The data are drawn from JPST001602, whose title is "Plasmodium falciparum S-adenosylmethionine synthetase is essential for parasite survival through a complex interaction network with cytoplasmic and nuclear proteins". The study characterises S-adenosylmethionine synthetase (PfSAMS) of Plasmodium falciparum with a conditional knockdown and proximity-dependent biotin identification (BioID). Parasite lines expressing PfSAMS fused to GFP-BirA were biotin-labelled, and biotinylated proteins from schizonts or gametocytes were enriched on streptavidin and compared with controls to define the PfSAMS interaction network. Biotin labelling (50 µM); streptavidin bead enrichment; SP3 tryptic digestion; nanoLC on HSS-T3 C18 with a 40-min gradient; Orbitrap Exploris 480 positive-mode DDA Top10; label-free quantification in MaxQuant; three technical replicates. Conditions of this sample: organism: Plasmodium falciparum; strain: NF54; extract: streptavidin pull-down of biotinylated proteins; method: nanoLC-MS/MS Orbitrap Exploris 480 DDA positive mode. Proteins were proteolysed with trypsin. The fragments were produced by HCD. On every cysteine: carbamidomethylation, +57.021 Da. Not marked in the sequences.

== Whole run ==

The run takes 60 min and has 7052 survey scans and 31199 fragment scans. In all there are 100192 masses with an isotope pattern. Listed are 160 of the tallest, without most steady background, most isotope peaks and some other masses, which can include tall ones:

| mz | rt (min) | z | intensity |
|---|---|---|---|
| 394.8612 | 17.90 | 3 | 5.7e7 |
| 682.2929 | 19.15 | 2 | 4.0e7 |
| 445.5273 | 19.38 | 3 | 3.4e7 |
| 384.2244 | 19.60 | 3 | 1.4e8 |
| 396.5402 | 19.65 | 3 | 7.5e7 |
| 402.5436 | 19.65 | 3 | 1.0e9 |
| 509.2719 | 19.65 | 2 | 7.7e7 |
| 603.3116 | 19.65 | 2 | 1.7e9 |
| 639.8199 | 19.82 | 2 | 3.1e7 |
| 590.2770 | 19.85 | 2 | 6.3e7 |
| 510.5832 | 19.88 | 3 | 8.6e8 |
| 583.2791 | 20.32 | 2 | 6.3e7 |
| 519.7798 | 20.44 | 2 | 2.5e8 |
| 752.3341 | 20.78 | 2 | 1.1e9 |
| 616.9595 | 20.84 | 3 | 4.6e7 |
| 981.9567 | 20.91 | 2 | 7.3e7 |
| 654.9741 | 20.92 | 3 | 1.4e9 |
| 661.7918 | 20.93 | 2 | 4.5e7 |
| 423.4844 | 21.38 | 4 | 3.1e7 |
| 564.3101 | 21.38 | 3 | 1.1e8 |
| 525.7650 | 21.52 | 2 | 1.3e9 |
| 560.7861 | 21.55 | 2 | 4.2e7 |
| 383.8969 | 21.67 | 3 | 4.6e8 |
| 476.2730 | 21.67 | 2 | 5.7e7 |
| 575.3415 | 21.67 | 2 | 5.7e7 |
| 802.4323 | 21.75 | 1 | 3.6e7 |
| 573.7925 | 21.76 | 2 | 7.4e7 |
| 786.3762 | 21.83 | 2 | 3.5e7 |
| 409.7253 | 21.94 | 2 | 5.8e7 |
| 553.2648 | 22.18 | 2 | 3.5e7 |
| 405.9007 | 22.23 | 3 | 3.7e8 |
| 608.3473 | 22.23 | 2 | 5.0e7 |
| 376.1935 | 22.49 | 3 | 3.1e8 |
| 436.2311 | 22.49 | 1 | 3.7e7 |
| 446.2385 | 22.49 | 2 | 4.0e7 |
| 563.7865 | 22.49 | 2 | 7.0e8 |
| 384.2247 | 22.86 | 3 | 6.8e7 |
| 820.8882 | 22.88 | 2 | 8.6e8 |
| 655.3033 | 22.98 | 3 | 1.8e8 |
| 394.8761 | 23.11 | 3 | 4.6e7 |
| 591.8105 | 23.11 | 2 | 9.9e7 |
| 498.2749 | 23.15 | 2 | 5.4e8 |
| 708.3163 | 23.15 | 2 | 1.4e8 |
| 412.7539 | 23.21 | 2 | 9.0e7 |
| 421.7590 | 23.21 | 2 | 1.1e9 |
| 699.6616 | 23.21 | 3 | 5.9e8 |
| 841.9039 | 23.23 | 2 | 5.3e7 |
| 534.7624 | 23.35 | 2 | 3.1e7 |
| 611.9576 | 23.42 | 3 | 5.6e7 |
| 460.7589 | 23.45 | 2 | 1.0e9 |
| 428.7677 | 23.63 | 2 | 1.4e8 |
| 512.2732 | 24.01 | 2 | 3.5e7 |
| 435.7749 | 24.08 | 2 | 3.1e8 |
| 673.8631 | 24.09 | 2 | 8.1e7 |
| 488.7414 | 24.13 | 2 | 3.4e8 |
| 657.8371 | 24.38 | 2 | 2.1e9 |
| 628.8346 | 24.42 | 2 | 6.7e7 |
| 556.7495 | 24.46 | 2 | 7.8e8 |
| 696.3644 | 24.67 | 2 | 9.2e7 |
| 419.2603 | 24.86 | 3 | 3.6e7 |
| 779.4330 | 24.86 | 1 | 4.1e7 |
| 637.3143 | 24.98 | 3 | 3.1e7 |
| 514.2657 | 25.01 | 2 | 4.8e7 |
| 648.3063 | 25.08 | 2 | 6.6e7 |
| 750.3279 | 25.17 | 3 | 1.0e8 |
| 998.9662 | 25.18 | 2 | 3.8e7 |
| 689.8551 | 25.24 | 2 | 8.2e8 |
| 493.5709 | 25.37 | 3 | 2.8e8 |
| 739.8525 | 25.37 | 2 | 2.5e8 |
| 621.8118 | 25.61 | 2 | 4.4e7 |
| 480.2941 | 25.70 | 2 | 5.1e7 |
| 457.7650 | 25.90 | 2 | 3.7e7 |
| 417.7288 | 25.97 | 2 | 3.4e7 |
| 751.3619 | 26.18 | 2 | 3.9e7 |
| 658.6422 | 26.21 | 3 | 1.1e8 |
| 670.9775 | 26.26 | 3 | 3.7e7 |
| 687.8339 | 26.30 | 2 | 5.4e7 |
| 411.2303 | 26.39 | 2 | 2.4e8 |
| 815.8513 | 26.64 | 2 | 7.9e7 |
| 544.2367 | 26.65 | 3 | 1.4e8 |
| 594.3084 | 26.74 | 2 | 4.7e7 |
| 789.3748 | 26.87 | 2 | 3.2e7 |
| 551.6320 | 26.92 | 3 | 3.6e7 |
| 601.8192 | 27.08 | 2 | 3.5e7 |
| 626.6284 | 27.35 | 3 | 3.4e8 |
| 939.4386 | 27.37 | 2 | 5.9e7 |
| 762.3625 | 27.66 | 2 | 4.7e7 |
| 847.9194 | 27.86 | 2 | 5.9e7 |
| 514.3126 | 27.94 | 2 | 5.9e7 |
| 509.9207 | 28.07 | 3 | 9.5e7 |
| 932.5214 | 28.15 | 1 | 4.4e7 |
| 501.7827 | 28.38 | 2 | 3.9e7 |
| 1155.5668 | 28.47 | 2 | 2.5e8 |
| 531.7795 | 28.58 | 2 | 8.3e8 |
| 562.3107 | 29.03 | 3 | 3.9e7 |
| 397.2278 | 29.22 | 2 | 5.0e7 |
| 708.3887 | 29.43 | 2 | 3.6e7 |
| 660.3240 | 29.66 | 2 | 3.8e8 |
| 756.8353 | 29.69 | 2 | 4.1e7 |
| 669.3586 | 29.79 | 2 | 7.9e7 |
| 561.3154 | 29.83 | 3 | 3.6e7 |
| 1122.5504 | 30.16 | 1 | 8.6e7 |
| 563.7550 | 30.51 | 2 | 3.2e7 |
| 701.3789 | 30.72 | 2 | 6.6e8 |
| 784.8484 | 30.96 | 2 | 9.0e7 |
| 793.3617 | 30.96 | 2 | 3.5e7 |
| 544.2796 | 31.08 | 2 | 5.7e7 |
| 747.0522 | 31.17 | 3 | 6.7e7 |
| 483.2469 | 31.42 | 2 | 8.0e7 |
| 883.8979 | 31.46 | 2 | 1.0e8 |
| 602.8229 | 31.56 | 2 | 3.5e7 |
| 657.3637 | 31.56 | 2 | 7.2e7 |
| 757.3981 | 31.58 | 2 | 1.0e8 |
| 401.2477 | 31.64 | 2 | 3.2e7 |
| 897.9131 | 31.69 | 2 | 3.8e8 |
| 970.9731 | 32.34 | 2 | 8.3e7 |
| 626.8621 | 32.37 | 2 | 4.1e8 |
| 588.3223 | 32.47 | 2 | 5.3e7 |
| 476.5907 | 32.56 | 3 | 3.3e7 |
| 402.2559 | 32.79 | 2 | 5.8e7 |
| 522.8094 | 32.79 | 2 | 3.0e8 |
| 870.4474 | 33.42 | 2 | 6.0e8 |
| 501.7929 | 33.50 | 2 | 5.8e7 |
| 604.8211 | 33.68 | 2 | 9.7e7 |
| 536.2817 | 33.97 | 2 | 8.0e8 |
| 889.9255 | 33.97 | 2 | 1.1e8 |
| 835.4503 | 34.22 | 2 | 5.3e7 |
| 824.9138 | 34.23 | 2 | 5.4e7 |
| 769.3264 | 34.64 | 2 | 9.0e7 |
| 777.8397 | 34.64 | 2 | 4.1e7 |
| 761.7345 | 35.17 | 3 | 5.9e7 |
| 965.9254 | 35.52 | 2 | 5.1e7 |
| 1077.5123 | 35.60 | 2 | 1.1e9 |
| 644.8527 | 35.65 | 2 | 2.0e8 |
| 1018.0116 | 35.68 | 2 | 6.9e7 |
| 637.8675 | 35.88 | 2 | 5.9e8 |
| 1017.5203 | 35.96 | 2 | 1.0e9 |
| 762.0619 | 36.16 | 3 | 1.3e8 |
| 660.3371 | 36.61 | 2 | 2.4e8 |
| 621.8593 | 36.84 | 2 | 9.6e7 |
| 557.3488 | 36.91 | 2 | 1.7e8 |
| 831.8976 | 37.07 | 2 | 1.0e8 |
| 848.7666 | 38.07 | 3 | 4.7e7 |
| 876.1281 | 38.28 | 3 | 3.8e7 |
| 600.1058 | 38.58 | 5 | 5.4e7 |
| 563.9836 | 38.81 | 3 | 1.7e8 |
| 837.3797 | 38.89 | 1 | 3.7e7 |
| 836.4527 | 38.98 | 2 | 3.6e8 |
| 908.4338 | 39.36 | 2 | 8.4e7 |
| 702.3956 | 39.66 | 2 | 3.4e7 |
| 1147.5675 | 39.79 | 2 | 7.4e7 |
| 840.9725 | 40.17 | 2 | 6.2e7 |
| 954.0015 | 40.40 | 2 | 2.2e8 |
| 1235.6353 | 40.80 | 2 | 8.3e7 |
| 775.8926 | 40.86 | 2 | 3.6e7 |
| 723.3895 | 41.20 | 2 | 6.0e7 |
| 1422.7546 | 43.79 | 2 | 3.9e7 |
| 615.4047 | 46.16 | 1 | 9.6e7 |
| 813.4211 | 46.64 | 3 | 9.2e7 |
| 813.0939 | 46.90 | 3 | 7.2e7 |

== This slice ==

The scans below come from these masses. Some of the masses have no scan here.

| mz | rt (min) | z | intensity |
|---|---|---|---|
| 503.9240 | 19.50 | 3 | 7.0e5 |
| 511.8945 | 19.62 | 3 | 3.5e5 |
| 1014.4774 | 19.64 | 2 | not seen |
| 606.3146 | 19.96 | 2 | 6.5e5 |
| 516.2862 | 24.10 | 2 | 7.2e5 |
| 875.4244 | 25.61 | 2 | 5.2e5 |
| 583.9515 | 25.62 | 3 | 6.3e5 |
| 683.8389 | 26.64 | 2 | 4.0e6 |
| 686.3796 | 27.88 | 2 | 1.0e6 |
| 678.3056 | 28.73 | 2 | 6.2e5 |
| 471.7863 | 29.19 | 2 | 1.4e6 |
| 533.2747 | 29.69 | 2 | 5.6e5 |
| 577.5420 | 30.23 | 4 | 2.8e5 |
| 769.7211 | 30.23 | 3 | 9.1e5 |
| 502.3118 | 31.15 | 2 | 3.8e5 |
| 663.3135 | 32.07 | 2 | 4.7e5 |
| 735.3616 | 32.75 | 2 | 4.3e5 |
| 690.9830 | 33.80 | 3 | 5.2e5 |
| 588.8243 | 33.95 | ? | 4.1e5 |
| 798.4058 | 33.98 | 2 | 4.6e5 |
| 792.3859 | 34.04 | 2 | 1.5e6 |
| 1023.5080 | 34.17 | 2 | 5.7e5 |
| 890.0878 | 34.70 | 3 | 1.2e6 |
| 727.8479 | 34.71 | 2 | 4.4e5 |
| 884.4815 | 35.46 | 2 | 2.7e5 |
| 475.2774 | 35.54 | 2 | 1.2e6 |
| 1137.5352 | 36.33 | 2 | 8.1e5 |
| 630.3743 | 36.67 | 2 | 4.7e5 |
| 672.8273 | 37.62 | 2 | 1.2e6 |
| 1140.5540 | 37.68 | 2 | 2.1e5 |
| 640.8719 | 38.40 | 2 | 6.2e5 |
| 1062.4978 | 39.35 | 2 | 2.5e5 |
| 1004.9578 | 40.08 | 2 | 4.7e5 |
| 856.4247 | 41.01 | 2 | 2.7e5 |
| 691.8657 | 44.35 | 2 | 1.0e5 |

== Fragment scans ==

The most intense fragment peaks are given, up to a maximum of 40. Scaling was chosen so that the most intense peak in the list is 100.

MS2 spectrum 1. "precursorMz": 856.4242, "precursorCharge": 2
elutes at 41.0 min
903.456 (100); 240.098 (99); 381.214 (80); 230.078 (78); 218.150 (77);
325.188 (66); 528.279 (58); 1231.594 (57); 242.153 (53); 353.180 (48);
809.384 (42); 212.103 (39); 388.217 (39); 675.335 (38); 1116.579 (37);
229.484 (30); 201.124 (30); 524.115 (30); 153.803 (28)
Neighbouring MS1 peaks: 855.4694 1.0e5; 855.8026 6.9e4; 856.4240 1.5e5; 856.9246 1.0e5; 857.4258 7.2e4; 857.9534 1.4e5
Top hit: [Gln->pyro-Glu]-QQIQDNVDLFFYAK
Confidence: 99%
Ions assigned: y2-NH3 (201.124); a2 (212.103); y2 (218.150); DN internal (230.078); b2 (240.098); a3 (325.188); b3 (353.180); y3 (381.214); y4 (528.279); b7 (809.384); y7 (903.456); y9 (1116.579); y10 (1231.594)

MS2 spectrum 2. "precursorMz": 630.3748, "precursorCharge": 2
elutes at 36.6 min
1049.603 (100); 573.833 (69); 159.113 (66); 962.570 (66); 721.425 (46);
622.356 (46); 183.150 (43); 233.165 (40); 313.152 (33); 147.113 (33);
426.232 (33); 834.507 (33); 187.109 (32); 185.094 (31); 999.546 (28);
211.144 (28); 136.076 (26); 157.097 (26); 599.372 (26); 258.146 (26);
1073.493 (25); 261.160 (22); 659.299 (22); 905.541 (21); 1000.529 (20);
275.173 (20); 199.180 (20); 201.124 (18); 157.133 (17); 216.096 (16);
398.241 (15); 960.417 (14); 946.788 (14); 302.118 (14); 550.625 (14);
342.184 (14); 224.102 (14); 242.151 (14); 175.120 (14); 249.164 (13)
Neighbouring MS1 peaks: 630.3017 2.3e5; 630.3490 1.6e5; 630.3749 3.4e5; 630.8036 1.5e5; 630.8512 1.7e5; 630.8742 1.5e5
Top hit: LPSGALVSFLQK
Confidence: 99%
Ions assigned: y1 (147.113); PS-CO internal (157.097); VS-CO internal (159.113); a2 (183.150); PS internal (185.094); VS internal (187.109); b2 (211.144); SGA internal (216.096); FL-CO internal (233.165); LQ internal (242.151); y2-NH3 (258.146); FL internal (261.160); y2 (275.173); PSGA internal (313.152); a5 (398.241); b5 (426.232); y11++ (573.833); y5 (622.356); y6 (721.425); y7 (834.507); y8 (905.541); y9 (962.570); y10 (1049.603)

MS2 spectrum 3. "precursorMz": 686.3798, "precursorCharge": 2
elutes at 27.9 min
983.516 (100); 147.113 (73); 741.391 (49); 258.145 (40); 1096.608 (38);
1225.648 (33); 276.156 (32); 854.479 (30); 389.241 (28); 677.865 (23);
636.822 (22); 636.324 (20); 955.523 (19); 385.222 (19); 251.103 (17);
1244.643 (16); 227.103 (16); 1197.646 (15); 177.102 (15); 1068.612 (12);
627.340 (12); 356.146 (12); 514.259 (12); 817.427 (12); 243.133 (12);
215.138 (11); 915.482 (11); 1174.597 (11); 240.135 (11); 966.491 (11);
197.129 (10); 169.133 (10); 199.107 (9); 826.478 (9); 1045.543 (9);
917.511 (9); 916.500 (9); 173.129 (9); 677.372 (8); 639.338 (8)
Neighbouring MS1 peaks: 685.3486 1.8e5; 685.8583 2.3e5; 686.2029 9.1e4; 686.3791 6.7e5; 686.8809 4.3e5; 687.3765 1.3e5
Top hit: RIDELNLELEK
Confidence: 99%
Ions assigned: y1 (147.113); EL-CO internal (215.138); EL internal (243.133); y2-H2O (258.145); y2 (276.156); b3 (385.222); y3 (389.241); b4 (514.259); b5 (627.340); prec-H2O++ (677.372); prec-NH3++ (677.865); b6 (741.391); a7 (826.478); b7 (854.479); a8 (955.523); b8-NH3 (966.491); b8 (983.516); a9 (1068.612); b9 (1096.608); y10-H2O (1197.646); b10 (1225.648)

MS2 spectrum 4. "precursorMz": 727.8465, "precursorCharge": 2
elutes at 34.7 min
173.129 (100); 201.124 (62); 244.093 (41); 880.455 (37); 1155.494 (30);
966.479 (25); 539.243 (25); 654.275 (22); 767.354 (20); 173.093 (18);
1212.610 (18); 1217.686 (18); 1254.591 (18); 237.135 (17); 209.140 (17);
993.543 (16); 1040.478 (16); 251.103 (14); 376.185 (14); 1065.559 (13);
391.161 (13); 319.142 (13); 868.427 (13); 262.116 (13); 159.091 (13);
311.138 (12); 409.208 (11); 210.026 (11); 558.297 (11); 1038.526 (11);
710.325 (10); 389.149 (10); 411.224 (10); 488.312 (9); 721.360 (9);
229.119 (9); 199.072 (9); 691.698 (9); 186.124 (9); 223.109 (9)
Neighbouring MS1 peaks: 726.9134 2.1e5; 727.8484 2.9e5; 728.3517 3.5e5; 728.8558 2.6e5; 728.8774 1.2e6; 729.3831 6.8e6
Top hit: SIVDCILDYNDK
Confidence: 99%
Ions assigned: a2 (173.129); b2 (201.124); LD internal (229.119); y3 (376.185); DCI internal (389.149); y4 (539.243); y5 (654.275); y6 (767.354); y7 (880.455); y8 (1040.478); y9 (1155.494); y10 (1254.591)

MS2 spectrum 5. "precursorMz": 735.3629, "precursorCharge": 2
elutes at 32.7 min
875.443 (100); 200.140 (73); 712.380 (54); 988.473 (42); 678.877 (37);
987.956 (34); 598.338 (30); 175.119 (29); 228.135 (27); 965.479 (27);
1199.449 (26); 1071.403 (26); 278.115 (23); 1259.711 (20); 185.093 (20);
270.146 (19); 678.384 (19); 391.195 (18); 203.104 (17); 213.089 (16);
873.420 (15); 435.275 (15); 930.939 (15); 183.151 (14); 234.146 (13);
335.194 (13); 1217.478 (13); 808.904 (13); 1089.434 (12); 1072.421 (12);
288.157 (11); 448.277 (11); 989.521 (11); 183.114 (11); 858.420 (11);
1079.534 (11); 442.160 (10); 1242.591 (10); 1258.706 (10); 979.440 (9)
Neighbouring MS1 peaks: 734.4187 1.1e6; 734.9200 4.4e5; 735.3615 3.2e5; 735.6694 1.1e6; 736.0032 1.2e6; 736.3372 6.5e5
Top hit: NLYNPENMFISK
Confidence: 90%
Ions assigned: a2 (200.140); b2 (228.135); y2 (234.146); b3 (391.195); y8 (965.479); y9 (1079.534); y10 (1242.591)
Likely also present: ETNDENRDDQIYNYFLR, 3+, precursor 735.67. Ions: y1 (175.119); y3 (435.275); y4 (598.338); y5 (712.380); y6 (875.443); b10 (1217.478)

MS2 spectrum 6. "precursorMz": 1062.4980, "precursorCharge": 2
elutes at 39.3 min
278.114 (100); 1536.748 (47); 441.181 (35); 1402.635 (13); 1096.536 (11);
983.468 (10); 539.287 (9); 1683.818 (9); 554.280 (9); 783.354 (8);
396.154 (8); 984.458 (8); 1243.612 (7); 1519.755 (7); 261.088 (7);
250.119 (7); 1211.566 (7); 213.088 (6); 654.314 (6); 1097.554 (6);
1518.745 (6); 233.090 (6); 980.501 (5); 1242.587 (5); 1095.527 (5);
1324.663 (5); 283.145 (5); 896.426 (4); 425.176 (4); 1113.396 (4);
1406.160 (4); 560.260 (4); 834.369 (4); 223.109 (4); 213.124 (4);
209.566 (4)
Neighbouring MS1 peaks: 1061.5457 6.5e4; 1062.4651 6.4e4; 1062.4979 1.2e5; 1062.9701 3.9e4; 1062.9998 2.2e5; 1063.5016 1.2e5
Top hit: YNYFPDLDLSIEDYQTK
Confidence: 99%
Ions assigned: PD internal (213.088); a2 (250.119); b2-NH3 (261.088); b2 (278.114); b3 (441.181); y4 (539.287); PDLDL internal (554.280); y5 (654.314); y6 (783.354); y7 (896.426); y8 (983.468); y9 (1096.536); y10 (1211.566); y11 (1324.663); y13-H2O (1518.745); y13-H2O isotope (1519.755); y13 (1536.748); y14 (1683.818)

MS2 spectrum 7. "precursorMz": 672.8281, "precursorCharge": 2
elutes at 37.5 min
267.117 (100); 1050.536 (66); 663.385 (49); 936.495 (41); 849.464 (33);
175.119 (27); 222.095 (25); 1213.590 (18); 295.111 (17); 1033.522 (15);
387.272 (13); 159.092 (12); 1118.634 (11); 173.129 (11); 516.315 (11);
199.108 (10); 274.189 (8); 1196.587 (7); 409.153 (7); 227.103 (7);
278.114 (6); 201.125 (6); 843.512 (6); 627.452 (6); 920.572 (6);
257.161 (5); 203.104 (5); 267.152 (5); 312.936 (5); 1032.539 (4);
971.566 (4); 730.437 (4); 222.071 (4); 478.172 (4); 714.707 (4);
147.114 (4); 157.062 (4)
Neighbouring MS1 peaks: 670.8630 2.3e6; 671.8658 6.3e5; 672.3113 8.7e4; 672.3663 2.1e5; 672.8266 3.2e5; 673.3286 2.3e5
Top hit: MYNSWFEIVR
Confidence: 99%
Ions assigned: immonium W (159.092); y1 (175.119); y2-NH3 (257.161); a2 (267.117); y2 (274.189); YN internal (278.114); b2 (295.111); y3 (387.272); b3 (409.153); b4-H2O (478.172); y4 (516.315); y5 (663.385); y6 (849.464); y7 (936.495); y8 (1050.536)

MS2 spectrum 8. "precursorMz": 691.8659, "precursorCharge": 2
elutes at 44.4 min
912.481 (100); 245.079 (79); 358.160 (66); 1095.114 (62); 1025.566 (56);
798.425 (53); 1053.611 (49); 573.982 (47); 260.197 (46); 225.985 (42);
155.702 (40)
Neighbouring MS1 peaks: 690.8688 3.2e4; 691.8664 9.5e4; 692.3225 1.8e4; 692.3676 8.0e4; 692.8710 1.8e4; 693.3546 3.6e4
Top hit: EDILNIFDIYK
Confidence: 90%
Ions assigned: b2 (245.079); b3 (358.160); y7 (912.481); y8 (1025.566)

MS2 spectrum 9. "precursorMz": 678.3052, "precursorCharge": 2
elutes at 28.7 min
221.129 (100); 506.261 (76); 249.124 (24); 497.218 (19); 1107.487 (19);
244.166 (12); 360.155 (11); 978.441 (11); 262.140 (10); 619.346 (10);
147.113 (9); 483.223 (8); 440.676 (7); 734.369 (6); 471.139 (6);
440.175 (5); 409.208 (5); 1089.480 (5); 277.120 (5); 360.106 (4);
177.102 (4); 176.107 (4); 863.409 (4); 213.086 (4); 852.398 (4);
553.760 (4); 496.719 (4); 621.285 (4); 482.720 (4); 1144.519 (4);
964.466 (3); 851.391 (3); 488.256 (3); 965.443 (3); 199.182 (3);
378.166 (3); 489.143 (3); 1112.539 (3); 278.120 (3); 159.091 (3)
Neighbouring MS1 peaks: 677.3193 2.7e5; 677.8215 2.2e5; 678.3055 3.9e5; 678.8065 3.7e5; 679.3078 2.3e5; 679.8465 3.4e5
Top hit: TFEDEDIPFDK
Confidence: 99%
Ions assigned: y1 (147.113); a2 (221.129); b2 (249.124); y2 (262.140); FE internal (277.120); DED internal (360.106); b3-H2O (360.155); b3 (378.166); y3 (409.208); y4-H2O (488.256); EDED internal (489.143); y4 (506.261); y5 (619.346); y6 (734.369); y7 (863.409); y8 (978.441); y9-H2O (1089.480); y9 (1107.487)

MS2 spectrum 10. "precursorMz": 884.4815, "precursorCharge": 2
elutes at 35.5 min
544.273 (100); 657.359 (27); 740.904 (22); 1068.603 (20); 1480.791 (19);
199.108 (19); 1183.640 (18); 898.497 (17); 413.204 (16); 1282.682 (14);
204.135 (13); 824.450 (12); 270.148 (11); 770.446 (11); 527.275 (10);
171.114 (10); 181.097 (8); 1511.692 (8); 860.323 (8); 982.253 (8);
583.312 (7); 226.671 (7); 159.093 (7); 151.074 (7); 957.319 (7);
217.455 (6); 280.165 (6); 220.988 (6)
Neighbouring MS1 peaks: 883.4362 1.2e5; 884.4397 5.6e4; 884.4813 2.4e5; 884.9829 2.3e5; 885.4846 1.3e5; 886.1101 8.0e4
Top hit: SSLPTVDGLQILPNEGK
Confidence: 99%
Ions assigned: GL internal (171.114); PT-H2O internal (181.097); PT internal (199.108); y2 (204.135); b3-H2O (270.148); PTVD internal (413.204); y5 (544.273); y11-H2O++ (583.312); y6 (657.359); y14++ (740.904); y7 (770.446); y8 (898.497); y10 (1068.603); y11 (1183.640); y12 (1282.682); y14 (1480.791)

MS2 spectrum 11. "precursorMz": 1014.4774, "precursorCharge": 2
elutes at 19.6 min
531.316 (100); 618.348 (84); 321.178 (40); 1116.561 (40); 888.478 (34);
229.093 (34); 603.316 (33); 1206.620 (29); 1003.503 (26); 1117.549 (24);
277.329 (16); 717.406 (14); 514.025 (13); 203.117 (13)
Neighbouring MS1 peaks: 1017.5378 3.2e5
Top hit: NNNNNNNINNGNVSPLSSK
Confidence: 90%
Ions assigned: b2 (229.093); y3 (321.178); y5 (531.316); y6 (618.348); y7 (717.406); y9 (888.478); y11 (1116.561)

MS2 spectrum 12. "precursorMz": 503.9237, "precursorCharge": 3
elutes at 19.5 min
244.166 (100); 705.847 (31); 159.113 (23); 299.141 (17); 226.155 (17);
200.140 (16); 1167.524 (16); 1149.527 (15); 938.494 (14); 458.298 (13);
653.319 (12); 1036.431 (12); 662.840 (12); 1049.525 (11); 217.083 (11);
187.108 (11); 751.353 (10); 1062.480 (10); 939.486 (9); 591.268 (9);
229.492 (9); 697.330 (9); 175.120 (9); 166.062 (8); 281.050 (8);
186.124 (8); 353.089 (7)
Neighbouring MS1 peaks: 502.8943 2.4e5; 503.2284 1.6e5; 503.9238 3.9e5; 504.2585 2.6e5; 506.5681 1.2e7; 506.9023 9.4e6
Top hit: VSEQQHDIDTLPK
Confidence: 90%
Ions assigned: a2 (159.113); b2 (187.108); SE internal (217.083); y2-H2O (226.155); y2 (244.166); y4 (458.298); y11-H2O++ (653.319); y12-NH3++ (697.330); y12++ (705.847); y8 (938.494); y9-NH3 (1049.525)

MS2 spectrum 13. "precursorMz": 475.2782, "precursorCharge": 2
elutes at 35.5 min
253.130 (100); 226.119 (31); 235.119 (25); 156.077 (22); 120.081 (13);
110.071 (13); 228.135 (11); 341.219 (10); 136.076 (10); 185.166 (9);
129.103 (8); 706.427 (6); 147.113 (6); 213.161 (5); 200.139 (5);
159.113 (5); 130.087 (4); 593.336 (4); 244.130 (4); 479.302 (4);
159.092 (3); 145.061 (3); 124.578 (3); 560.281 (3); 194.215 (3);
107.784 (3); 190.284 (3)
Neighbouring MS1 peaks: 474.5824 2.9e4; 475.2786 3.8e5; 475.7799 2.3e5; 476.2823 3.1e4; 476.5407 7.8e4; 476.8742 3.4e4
Top hit: GSVLNLIPH
Confidence: 99%
Ions assigned: immonium H (110.071); b2 (145.061); y1 (156.077); VL-CO internal (185.166); LN-CO internal (200.139); VL internal (213.161); b3-H2O (226.119); LN internal (228.135); y2-H2O (235.119); b3 (244.130); y2 (253.130); LNL internal (341.219); y4 (479.302); y5 (593.336); y6 (706.427)

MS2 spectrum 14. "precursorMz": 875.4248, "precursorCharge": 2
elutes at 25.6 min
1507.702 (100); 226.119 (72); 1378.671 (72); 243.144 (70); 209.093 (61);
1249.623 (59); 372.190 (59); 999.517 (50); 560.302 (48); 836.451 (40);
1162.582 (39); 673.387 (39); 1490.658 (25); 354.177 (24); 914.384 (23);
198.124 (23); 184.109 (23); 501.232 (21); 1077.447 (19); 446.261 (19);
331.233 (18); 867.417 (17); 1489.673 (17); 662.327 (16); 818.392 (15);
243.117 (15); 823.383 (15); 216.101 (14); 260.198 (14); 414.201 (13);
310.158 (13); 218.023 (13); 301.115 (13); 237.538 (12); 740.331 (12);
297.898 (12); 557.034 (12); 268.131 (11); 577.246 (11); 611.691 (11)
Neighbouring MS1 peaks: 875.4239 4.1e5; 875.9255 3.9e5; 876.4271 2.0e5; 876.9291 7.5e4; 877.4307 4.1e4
Top hit: NKEESYYYINDAIK
Confidence: 99%
Ions assigned: b2-NH3 (226.119); b2 (243.144); y2 (260.198); NDA internal (301.115); y3 (331.233); b3-H2O (354.177); b3 (372.190); INDA internal (414.201); y4 (446.261); b4 (501.232); y5 (560.302); y6 (673.387); y13++ (818.392); y7 (836.451); b7 (914.384); y8 (999.517); b8 (1077.447); y9 (1162.582); y10 (1249.623); y11 (1378.671); y12-H2O (1489.673); b12 (1490.658); y12 (1507.702)

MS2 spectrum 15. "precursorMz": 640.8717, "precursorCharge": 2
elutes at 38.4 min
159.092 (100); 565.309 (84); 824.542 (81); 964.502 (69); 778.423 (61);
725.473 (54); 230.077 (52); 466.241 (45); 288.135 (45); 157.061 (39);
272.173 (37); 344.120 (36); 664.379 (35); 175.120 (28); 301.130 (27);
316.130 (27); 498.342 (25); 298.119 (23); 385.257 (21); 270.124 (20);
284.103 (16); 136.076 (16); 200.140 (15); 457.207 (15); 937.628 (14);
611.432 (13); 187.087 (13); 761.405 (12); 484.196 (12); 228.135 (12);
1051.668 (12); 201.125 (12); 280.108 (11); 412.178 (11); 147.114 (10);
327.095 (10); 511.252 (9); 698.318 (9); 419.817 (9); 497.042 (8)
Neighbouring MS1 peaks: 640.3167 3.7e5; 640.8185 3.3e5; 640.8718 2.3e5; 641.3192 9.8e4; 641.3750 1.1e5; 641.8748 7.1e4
Top hit: NDNIVNILLPR
Confidence: 99%
Ions assigned: y1 (175.120); b2 (230.077); y2 (272.173); a3 (316.130); b3-NH3 (327.095); b3 (344.120); y3 (385.257); b4 (457.207); y4 (498.342); y5 (611.432); y6 (725.473); y7 (824.542); y8 (937.628); y9 (1051.668)
Likely also present: EWWNVVGSFR, 2+, precursor 640.32. Ions: y4 (466.241); y5 (565.309); y6 (664.379); y7 (778.423); y8 (964.502)

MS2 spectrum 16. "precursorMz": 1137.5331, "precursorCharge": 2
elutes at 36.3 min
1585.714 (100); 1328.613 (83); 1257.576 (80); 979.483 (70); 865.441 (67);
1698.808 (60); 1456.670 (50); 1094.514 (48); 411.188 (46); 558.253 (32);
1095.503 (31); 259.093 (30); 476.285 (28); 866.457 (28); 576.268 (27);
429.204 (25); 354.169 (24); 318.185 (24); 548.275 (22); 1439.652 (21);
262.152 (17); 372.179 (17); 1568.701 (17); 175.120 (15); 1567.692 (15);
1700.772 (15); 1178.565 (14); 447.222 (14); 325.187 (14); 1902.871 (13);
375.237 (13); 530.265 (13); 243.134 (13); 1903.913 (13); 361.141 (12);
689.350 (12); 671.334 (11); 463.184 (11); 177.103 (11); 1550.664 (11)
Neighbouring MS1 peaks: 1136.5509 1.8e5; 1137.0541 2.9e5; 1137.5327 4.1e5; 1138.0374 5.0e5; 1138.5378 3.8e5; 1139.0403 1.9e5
Top hit: EELGFIEQAYDNPYETLSR
Confidence: 99%
Ions assigned: y1 (175.120); EL internal (243.134); b2 (259.093); y2 (262.152); LGF internal (318.185); b3-H2O (354.169); b3 (372.179); y3 (375.237); b4-H2O (411.188); b4 (429.204); ELGF internal (447.222); y4 (476.285); a5 (548.275); b5-H2O (558.253); b5 (576.268); b6-H2O (671.334); b6 (689.350); y7 (865.441); y8 (979.483); y9 (1094.514); y10 (1257.576); y11 (1328.613); y12-NH3 (1439.652); y12 (1456.670); y13-H2O (1567.692); y13-NH3 (1568.701); y13 (1585.714); y14 (1698.808); y16 (1902.871)

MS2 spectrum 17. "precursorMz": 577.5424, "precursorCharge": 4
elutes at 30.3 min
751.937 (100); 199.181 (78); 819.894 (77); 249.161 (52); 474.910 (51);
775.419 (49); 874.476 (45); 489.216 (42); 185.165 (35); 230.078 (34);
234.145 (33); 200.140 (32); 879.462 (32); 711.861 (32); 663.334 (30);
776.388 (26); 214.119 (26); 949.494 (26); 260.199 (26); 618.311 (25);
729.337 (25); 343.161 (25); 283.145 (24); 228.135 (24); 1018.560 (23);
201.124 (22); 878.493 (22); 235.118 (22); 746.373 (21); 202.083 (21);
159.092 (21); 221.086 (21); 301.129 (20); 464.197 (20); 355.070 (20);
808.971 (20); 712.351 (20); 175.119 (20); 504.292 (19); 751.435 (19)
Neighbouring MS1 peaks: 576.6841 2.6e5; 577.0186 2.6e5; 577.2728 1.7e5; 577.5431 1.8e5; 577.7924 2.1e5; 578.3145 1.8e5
Top hit: NDLVNLSGVDHGHLTSEWVSK
Confidence: 90%
Ions assigned: immonium W (159.092); a2 (202.083); b2 (230.078); y2 (234.145); b3 (343.161); y14++ (776.388); y15++ (819.894); y8 (949.494)

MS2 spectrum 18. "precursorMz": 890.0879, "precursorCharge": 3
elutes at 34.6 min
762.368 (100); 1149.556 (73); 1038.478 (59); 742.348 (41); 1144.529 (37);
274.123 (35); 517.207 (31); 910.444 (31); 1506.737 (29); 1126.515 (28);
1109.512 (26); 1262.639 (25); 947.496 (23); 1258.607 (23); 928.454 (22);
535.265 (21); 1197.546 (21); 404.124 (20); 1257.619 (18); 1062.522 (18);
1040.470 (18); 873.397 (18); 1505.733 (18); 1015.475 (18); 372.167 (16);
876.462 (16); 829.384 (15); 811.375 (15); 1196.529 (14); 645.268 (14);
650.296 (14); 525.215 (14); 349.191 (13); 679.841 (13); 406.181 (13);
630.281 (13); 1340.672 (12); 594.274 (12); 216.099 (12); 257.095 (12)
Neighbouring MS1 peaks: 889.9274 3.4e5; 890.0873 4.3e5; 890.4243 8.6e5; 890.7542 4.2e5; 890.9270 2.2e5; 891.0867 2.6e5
Top hit: AYHEQLSVSEITNSAFEPANMMAK
Confidence: 99%
Ions assigned: TN internal (216.099); y3 (349.191); b3 (372.167); y5 (594.274); b12++ (679.841); b6 (742.348); y7 (762.368); b7-H2O (811.375); b7 (829.384); y8-H2O (873.397); b8-H2O (910.444); b8 (928.454); b9 (1015.475); y9 (1038.478); y10 (1109.512); b10-H2O (1126.515); b10 (1144.529); b11 (1257.619)
Likely also present: ICDQISDAILDSCLR, 2+, precursor 889.93. Ions: b2 (274.123); b4 (517.207); y4 (535.265); y5 (650.296); y7 (876.462); y8 (947.496); y9 (1062.522); y10 (1149.556); y11 (1262.639); y13 (1505.733)

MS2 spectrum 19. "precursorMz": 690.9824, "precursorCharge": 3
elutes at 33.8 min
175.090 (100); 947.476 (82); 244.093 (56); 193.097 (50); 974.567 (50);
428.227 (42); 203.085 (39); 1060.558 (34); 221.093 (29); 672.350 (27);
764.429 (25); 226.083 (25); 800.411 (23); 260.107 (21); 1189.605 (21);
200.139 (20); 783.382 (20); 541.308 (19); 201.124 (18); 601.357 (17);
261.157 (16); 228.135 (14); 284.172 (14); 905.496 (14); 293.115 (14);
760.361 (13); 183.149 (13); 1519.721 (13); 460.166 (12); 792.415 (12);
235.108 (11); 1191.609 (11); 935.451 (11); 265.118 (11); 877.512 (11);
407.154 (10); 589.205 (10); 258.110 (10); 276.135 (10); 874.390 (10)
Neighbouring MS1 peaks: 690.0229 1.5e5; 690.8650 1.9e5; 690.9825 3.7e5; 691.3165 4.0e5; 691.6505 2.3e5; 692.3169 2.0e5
Top hit: AMGYESDQEIFQMIGSHK
Confidence: 99%
Ions assigned: a2 (175.090); GY-CO internal (193.097); b2 (203.085); GY internal (221.093); QE internal (258.110); b3 (260.107); YE-CO internal (265.118); FQ internal (276.135); y2 (284.172); YE internal (293.115); y4 (428.227); ESDQ internal (460.166); y5 (541.308); y6 (672.350); y13++ (760.361); y7-NH3 (783.382); y7 (800.411); y8 (947.476); y9 (1060.558); y10 (1189.605); y13 (1519.721)
Likely also present: ENYPIYNILNK, 2+, precursor 690.86. Ions: b2 (244.093); y2 (261.157); b3 (407.154); y6 (764.429); y7 (877.512); y8 (974.567)

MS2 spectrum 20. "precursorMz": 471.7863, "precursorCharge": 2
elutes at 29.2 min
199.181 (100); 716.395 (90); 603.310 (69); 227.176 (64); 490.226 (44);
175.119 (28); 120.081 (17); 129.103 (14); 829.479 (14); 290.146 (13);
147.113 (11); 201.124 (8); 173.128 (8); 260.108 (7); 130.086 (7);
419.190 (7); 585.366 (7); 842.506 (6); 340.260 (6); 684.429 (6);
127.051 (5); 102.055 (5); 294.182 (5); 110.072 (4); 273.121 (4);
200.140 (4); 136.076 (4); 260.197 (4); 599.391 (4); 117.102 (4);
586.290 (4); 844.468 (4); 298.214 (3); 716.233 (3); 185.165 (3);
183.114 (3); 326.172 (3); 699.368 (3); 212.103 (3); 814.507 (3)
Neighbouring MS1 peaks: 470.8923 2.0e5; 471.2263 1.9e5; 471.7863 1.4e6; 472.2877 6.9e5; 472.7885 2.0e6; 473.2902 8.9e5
Top hit: LLILAEDR
Confidence: 99%
Ions assigned: immonium E (102.055); y1 (175.119); a2 (199.181); b2 (227.176); y2-NH3 (273.121); y2 (290.146); ILA internal (298.214); b3 (340.260); y3 (419.190); y4 (490.226); y5-NH3 (586.290); y5 (603.310); y6-NH3 (699.368); y6 (716.395); y7 (829.479)

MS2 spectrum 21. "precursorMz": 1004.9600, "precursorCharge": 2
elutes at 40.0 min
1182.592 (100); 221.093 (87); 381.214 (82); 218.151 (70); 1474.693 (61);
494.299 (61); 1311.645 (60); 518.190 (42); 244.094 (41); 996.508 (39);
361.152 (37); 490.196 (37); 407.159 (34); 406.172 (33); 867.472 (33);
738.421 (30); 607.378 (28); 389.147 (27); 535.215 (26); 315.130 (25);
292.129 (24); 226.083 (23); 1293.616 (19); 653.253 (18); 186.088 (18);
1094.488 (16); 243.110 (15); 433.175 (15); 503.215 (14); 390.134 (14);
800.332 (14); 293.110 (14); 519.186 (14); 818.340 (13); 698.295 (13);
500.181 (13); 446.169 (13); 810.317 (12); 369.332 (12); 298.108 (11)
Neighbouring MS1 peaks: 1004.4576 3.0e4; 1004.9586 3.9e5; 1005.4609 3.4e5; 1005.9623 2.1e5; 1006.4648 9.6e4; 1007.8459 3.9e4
Top hit: YGANEYEWEEMLLYAK
Confidence: 99%
Ions assigned: AN internal (186.088); y2 (218.151); b2 (221.093); NE-H2O internal (226.083); GAN internal (243.110); NE internal (244.094); b3 (292.129); ANE internal (315.130); y3 (381.214); b4-NH3 (389.147); EEM internal (390.134); b4 (406.172); NEY internal (407.159); y4 (494.299); EEML internal (503.215); b5-NH3 (518.190); b5 (535.215); y5 (607.378); y6 (738.421); y7 (867.472); y8 (996.508); y9 (1182.592); y10-H2O (1293.616); y10 (1311.645); y11 (1474.693)

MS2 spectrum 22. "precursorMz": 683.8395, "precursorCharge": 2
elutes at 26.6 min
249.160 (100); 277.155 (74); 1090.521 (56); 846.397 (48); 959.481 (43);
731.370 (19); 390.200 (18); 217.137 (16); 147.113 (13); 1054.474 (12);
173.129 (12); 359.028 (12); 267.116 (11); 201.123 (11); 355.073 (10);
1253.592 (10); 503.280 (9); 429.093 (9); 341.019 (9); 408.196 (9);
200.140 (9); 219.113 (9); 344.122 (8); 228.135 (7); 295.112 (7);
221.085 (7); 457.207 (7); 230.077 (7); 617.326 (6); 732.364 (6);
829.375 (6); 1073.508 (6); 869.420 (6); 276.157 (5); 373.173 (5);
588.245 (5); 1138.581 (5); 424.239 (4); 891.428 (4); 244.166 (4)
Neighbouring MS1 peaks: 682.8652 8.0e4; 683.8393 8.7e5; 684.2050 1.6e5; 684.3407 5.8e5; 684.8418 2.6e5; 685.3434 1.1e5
Top hit: IYMIDNNLNEK
Confidence: 99%
Ions assigned: y1 (147.113); NL-CO internal (200.140); NL internal (228.135); DN internal (230.077); a2 (249.160); YM-CO internal (267.116); y2 (276.157); b2 (277.155); YM internal (295.112); DNN internal (344.122); y3-NH3 (373.173); y3 (390.200); b3 (408.196); IDNN internal (457.207); y4 (503.280); y5 (617.326); y6 (731.370); y7-NH3 (829.375); y7 (846.397); y8 (959.481); b9-H2O (1073.508); y9 (1090.521); y10 (1253.592)

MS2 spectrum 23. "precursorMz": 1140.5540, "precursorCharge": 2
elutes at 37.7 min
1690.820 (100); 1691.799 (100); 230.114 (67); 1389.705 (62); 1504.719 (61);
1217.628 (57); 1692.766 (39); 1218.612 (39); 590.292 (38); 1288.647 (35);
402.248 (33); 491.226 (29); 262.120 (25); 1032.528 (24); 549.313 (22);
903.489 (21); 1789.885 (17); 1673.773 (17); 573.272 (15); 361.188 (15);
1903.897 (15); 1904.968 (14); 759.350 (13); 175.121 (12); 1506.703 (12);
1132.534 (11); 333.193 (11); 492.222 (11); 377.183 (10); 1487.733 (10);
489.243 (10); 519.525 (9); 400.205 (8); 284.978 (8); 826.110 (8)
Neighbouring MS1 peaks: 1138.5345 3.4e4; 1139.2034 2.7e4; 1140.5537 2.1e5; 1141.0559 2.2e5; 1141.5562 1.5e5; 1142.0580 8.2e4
Top hit: TQFNVWDTAGQEK[Biotin]FGGLR
Confidence: 90%
Ions assigned: y1 (175.121); b2 (230.114); FN internal (262.120); FNV internal (361.188); b3 (377.183); y4 (402.248); QFNV internal (489.243); b4 (491.226); y5 (549.313); b5-NH3 (573.272); b5 (590.292); b6-NH3 (759.350); y6 (903.489); y7 (1032.528); y9 (1217.628); y10 (1288.647); y11 (1389.705); y12 (1504.719); y13-NH3 (1673.773); y13 (1690.820); y14 (1789.885); y15 (1903.897)

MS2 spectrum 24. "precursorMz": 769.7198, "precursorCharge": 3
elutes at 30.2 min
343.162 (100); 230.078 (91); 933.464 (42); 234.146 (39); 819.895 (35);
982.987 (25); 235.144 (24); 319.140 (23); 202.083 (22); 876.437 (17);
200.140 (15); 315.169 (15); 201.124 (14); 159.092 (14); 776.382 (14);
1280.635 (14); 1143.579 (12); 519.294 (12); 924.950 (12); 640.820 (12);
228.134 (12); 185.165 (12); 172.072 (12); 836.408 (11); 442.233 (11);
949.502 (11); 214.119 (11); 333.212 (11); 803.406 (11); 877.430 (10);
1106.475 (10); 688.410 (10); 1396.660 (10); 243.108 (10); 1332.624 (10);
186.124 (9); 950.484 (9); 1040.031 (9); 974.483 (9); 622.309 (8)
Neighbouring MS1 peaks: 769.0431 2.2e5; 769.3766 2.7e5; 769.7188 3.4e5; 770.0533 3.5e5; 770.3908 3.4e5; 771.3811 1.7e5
Same neutral mass as scan 17, at another charge and at about the same time. Recurring here: that scan's b2, b3, y2, y8, y14++ and y15++.
Top hit: NDLVNLSGVDHGHLTSEWVSK
Confidence: 99%
Ions assigned: immonium W (159.092); VN-CO internal (186.124); NL-CO internal (200.140); LS internal (201.124); a2 (202.083); VN internal (214.119); NL internal (228.134); b2 (230.078); y2 (234.146); a3 (315.169); y3 (333.212); b3 (343.162); b4 (442.233); y4 (519.294); y11++ (640.820); y14++ (776.382); y15++ (819.895); y7 (836.408); y16++ (876.437); y17-NH3++ (924.950); y17++ (933.464); y8 (949.502); y18-NH3++ (974.483); y18++ (982.987); y10 (1143.579); y11 (1280.635)

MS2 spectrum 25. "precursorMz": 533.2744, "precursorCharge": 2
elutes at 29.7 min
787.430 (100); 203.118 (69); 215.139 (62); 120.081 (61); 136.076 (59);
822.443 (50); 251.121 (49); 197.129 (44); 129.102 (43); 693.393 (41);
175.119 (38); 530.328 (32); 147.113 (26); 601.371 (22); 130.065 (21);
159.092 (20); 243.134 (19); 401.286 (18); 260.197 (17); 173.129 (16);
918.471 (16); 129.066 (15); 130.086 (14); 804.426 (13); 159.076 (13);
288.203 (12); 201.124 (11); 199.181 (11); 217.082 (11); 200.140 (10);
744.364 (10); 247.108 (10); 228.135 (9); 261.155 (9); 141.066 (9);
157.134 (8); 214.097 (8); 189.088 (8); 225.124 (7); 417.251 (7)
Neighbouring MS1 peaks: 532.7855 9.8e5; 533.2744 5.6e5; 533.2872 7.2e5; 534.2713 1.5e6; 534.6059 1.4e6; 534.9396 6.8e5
Top hit: FMGEALIER
Confidence: 99%
Ions assigned: immonium F (120.081); y1 (175.119); a2 (251.121); y4 (530.328); y5 (601.371); y7 (787.430); y8 (918.471)

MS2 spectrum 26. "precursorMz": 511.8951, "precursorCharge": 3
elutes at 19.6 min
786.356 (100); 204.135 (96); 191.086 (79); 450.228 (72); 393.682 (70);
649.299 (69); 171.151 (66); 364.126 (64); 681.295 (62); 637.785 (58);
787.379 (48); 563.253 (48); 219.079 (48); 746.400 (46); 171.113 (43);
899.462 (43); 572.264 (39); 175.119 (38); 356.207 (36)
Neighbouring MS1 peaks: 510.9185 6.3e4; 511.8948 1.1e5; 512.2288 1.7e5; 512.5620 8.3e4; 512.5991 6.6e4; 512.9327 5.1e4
Top hit: ATSMEDIHDGCIGK
Confidence: 99%
Ions assigned: IG internal (171.113); SM-CO internal (191.086); y2 (204.135); SM internal (219.079); y7++ (393.682); y8++ (450.228); y10-H2O++ (563.253); y10++ (572.264); y11++ (637.785); y6 (649.299); y12++ (681.295); y7 (786.356)

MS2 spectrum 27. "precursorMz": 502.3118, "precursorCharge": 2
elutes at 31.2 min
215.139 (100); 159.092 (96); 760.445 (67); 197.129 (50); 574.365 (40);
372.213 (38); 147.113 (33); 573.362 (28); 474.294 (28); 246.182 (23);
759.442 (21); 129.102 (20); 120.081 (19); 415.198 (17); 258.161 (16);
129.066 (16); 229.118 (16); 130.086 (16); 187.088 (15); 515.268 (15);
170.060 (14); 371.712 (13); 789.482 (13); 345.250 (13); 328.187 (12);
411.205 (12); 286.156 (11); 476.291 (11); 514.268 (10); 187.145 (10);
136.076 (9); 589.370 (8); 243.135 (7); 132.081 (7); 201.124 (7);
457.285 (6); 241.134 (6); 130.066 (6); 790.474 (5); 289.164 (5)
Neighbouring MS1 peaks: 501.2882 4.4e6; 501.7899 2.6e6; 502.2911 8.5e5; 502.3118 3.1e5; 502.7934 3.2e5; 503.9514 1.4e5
Top hit: LTSLISTLR
Confidence: 50%
Other possibilities: something unlisted, probability 50%
Ions assigned: a2 (187.145); b2-H2O (197.129); b2 (215.139); y4 (476.291); y5 (589.370); y7 (789.482)

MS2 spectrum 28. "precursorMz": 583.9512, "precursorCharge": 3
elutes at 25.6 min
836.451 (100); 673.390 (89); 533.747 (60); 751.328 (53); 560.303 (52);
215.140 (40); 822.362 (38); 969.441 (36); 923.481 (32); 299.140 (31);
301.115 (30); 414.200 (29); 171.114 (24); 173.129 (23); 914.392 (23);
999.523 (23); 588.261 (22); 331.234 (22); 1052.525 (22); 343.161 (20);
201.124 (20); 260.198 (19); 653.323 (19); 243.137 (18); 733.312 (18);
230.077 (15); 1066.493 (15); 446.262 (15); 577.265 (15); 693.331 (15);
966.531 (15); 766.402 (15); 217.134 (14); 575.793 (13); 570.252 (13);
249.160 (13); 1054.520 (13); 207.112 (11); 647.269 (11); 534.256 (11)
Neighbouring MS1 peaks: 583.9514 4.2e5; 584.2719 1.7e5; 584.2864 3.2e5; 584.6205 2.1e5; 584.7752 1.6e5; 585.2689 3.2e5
Same neutral mass as scan 14, at another charge and at about the same time. Shared peaks include scan 14's b7, y2, y3, y4, y5, y6, y7 and y8.
Top hit: NKEESYYYINDAIK
Confidence: 99%
Ions assigned: ND internal (230.077); y2 (260.198); NDA internal (301.115); y3 (331.234); IND internal (343.161); INDA internal (414.200); y4 (446.262); y5 (560.303); b5-H2O (570.252); b5 (588.261); y6 (673.390); b6-H2O (733.312); b6 (751.328); y7 (836.451); b7 (914.392); y8 (999.523)

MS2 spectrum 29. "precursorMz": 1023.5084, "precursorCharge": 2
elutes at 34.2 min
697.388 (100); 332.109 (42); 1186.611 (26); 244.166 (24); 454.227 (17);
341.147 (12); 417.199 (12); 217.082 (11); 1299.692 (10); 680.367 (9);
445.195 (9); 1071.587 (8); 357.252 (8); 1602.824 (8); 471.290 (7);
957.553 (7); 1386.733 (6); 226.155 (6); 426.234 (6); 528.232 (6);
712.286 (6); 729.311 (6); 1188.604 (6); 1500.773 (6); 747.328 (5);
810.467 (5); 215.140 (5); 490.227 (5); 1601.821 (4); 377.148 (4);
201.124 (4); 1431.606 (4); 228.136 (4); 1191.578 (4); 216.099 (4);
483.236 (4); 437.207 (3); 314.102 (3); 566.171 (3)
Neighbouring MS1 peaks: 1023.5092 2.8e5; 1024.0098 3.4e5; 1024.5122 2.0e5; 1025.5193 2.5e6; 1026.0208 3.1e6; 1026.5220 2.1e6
Top hit: TDDITNSIN[Deamidated]NFIPENLPK
Confidence: 90%
Other possibilities: TDDITNSINN[Deamidated]FIPENLPK, probability 5%
Ions assigned under the best match: SI internal (201.124); IT internal (215.140); TN internal (216.099); b2 (217.082); y2-H2O (226.155); NL internal (228.136); y2 (244.166); b3-H2O (314.102); b3 (332.109); PEN internal (341.147); y3 (357.252); N[Deamidated]NF internal (377.148); a4 (417.199); b4 (445.195); IPEN internal (454.227); y4 (471.290); IN[Deamidated]NF internal (490.227); b5-H2O (528.232); y6-NH3 (680.367); y6 (697.388); b7-H2O (729.311); b7 (747.328); y7 (810.467); y8 (957.553); y9 (1071.587); y10 (1186.611); y11 (1299.692); y12 (1386.733); y13 (1500.773); y14 (1601.821); y14 isotope (1602.824)

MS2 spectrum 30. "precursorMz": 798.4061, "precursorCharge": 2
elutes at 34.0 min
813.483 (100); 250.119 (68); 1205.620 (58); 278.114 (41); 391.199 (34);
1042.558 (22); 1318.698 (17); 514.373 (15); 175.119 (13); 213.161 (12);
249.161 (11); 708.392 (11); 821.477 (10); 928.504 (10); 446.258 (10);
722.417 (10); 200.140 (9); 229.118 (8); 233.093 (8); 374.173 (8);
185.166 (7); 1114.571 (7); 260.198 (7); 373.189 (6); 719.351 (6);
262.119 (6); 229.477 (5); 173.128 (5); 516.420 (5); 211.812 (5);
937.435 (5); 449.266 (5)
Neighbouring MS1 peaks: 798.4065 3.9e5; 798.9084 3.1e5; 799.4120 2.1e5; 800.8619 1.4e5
Top hit: NYIYNDPSDLLIR
Confidence: 99%
Ions assigned: y1 (175.119); DL internal (229.118); a2 (250.119); b2 (278.114); b3-H2O (373.189); b3-NH3 (374.173); b3 (391.199); y4 (514.373); y7 (813.483); y8 (928.504); y9 (1042.558); y10 (1205.620); y11 (1318.698)

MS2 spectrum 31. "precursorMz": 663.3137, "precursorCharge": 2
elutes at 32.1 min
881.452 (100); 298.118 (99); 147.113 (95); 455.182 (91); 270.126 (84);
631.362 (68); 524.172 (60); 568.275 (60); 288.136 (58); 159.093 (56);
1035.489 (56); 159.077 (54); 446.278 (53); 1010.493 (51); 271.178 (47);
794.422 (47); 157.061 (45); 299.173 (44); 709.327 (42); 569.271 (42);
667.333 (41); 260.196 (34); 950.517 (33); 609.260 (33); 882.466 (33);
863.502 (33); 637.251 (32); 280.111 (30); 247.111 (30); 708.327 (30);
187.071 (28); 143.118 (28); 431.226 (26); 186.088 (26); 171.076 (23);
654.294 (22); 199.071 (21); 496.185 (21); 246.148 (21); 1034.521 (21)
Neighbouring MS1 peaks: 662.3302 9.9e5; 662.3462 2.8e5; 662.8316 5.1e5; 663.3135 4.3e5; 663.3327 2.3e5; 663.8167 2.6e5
Top hit: EWESYGQWLK
Confidence: 99%
Ions assigned: y1 (147.113); immonium W (159.093); y2 (260.196); a2 (288.136); b2-H2O (298.118); y3 (446.278); y5 (631.362); y6 (794.422); y7 (881.452); y8 (1010.493)

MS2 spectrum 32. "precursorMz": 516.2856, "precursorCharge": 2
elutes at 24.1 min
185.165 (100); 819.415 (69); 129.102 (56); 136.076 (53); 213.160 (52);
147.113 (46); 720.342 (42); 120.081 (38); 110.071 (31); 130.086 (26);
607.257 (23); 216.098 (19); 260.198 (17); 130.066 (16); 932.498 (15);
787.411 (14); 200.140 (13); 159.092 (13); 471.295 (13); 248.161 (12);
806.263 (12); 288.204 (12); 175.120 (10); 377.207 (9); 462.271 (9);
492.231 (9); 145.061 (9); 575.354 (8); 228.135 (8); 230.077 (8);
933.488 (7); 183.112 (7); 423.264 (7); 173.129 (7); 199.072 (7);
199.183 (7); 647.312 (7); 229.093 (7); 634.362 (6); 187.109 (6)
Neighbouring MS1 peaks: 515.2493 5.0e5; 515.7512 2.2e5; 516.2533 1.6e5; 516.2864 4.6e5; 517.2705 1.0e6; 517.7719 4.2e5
Top hit: VLVLDDETK
Confidence: 99%
Ions assigned: y1-H2O (129.102); y1-NH3 (130.086); y1 (147.113); a2 (185.165); b2 (213.160); y2 (248.161); y3 (377.207); y4 (492.231); y5 (607.257); y6 (720.342); y7 (819.415); y8 (932.498)

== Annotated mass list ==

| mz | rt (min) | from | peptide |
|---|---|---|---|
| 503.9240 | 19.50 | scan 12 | VSEQQHDIDTLPK |
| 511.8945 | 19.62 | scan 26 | ATSMEDIHDGCIGK |
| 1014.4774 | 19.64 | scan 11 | NNNNNNNINNGNVSPLSSK |
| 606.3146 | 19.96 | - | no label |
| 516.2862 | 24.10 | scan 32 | VLVLDDETK |
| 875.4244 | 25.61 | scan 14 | NKEESYYYINDAIK |
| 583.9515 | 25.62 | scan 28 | NKEESYYYINDAIK |
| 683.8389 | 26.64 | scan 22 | IYMIDNNLNEK |
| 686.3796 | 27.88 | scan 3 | RIDELNLELEK |
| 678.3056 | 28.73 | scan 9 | TFEDEDIPFDK |
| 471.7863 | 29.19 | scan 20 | LLILAEDR |
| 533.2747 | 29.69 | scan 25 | FMGEALIER |
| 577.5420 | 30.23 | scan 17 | NDLVNLSGVDHGHLTSEWVSK |
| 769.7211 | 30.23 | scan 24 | NDLVNLSGVDHGHLTSEWVSK |
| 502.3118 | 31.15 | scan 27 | LTSLISTLR (only a guess) |
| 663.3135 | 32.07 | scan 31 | EWESYGQWLK |
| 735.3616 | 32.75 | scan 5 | NLYNPENMFISK |
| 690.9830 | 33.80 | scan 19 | AMGYESDQEIFQMIGSHK |
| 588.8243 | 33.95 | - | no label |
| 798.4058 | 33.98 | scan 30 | NYIYNDPSDLLIR |
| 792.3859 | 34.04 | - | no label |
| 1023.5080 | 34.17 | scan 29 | TDDITNSIN[Deamidated]NFIPENLPK (site uncertain) |
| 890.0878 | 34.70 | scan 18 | AYHEQLSVSEITNSAFEPANMMAK |
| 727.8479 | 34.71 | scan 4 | SIVDCILDYNDK |
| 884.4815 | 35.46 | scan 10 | SSLPTVDGLQILPNEGK |
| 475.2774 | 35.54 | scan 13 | GSVLNLIPH |
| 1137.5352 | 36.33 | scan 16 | EELGFIEQAYDNPYETLSR |
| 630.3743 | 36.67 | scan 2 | LPSGALVSFLQK |
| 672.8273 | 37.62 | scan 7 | MYNSWFEIVR |
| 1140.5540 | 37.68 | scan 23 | TQFNVWDTAGQEK[Biotin]FGGLR |
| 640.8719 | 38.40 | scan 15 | NDNIVNILLPR |
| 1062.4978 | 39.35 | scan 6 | YNYFPDLDLSIEDYQTK |
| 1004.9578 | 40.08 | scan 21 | YGANEYEWEEMLLYAK |
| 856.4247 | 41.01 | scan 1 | [Gln->pyro-Glu]-QQIQDNVDLFFYAK |
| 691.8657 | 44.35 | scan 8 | EDILNIFDIYK |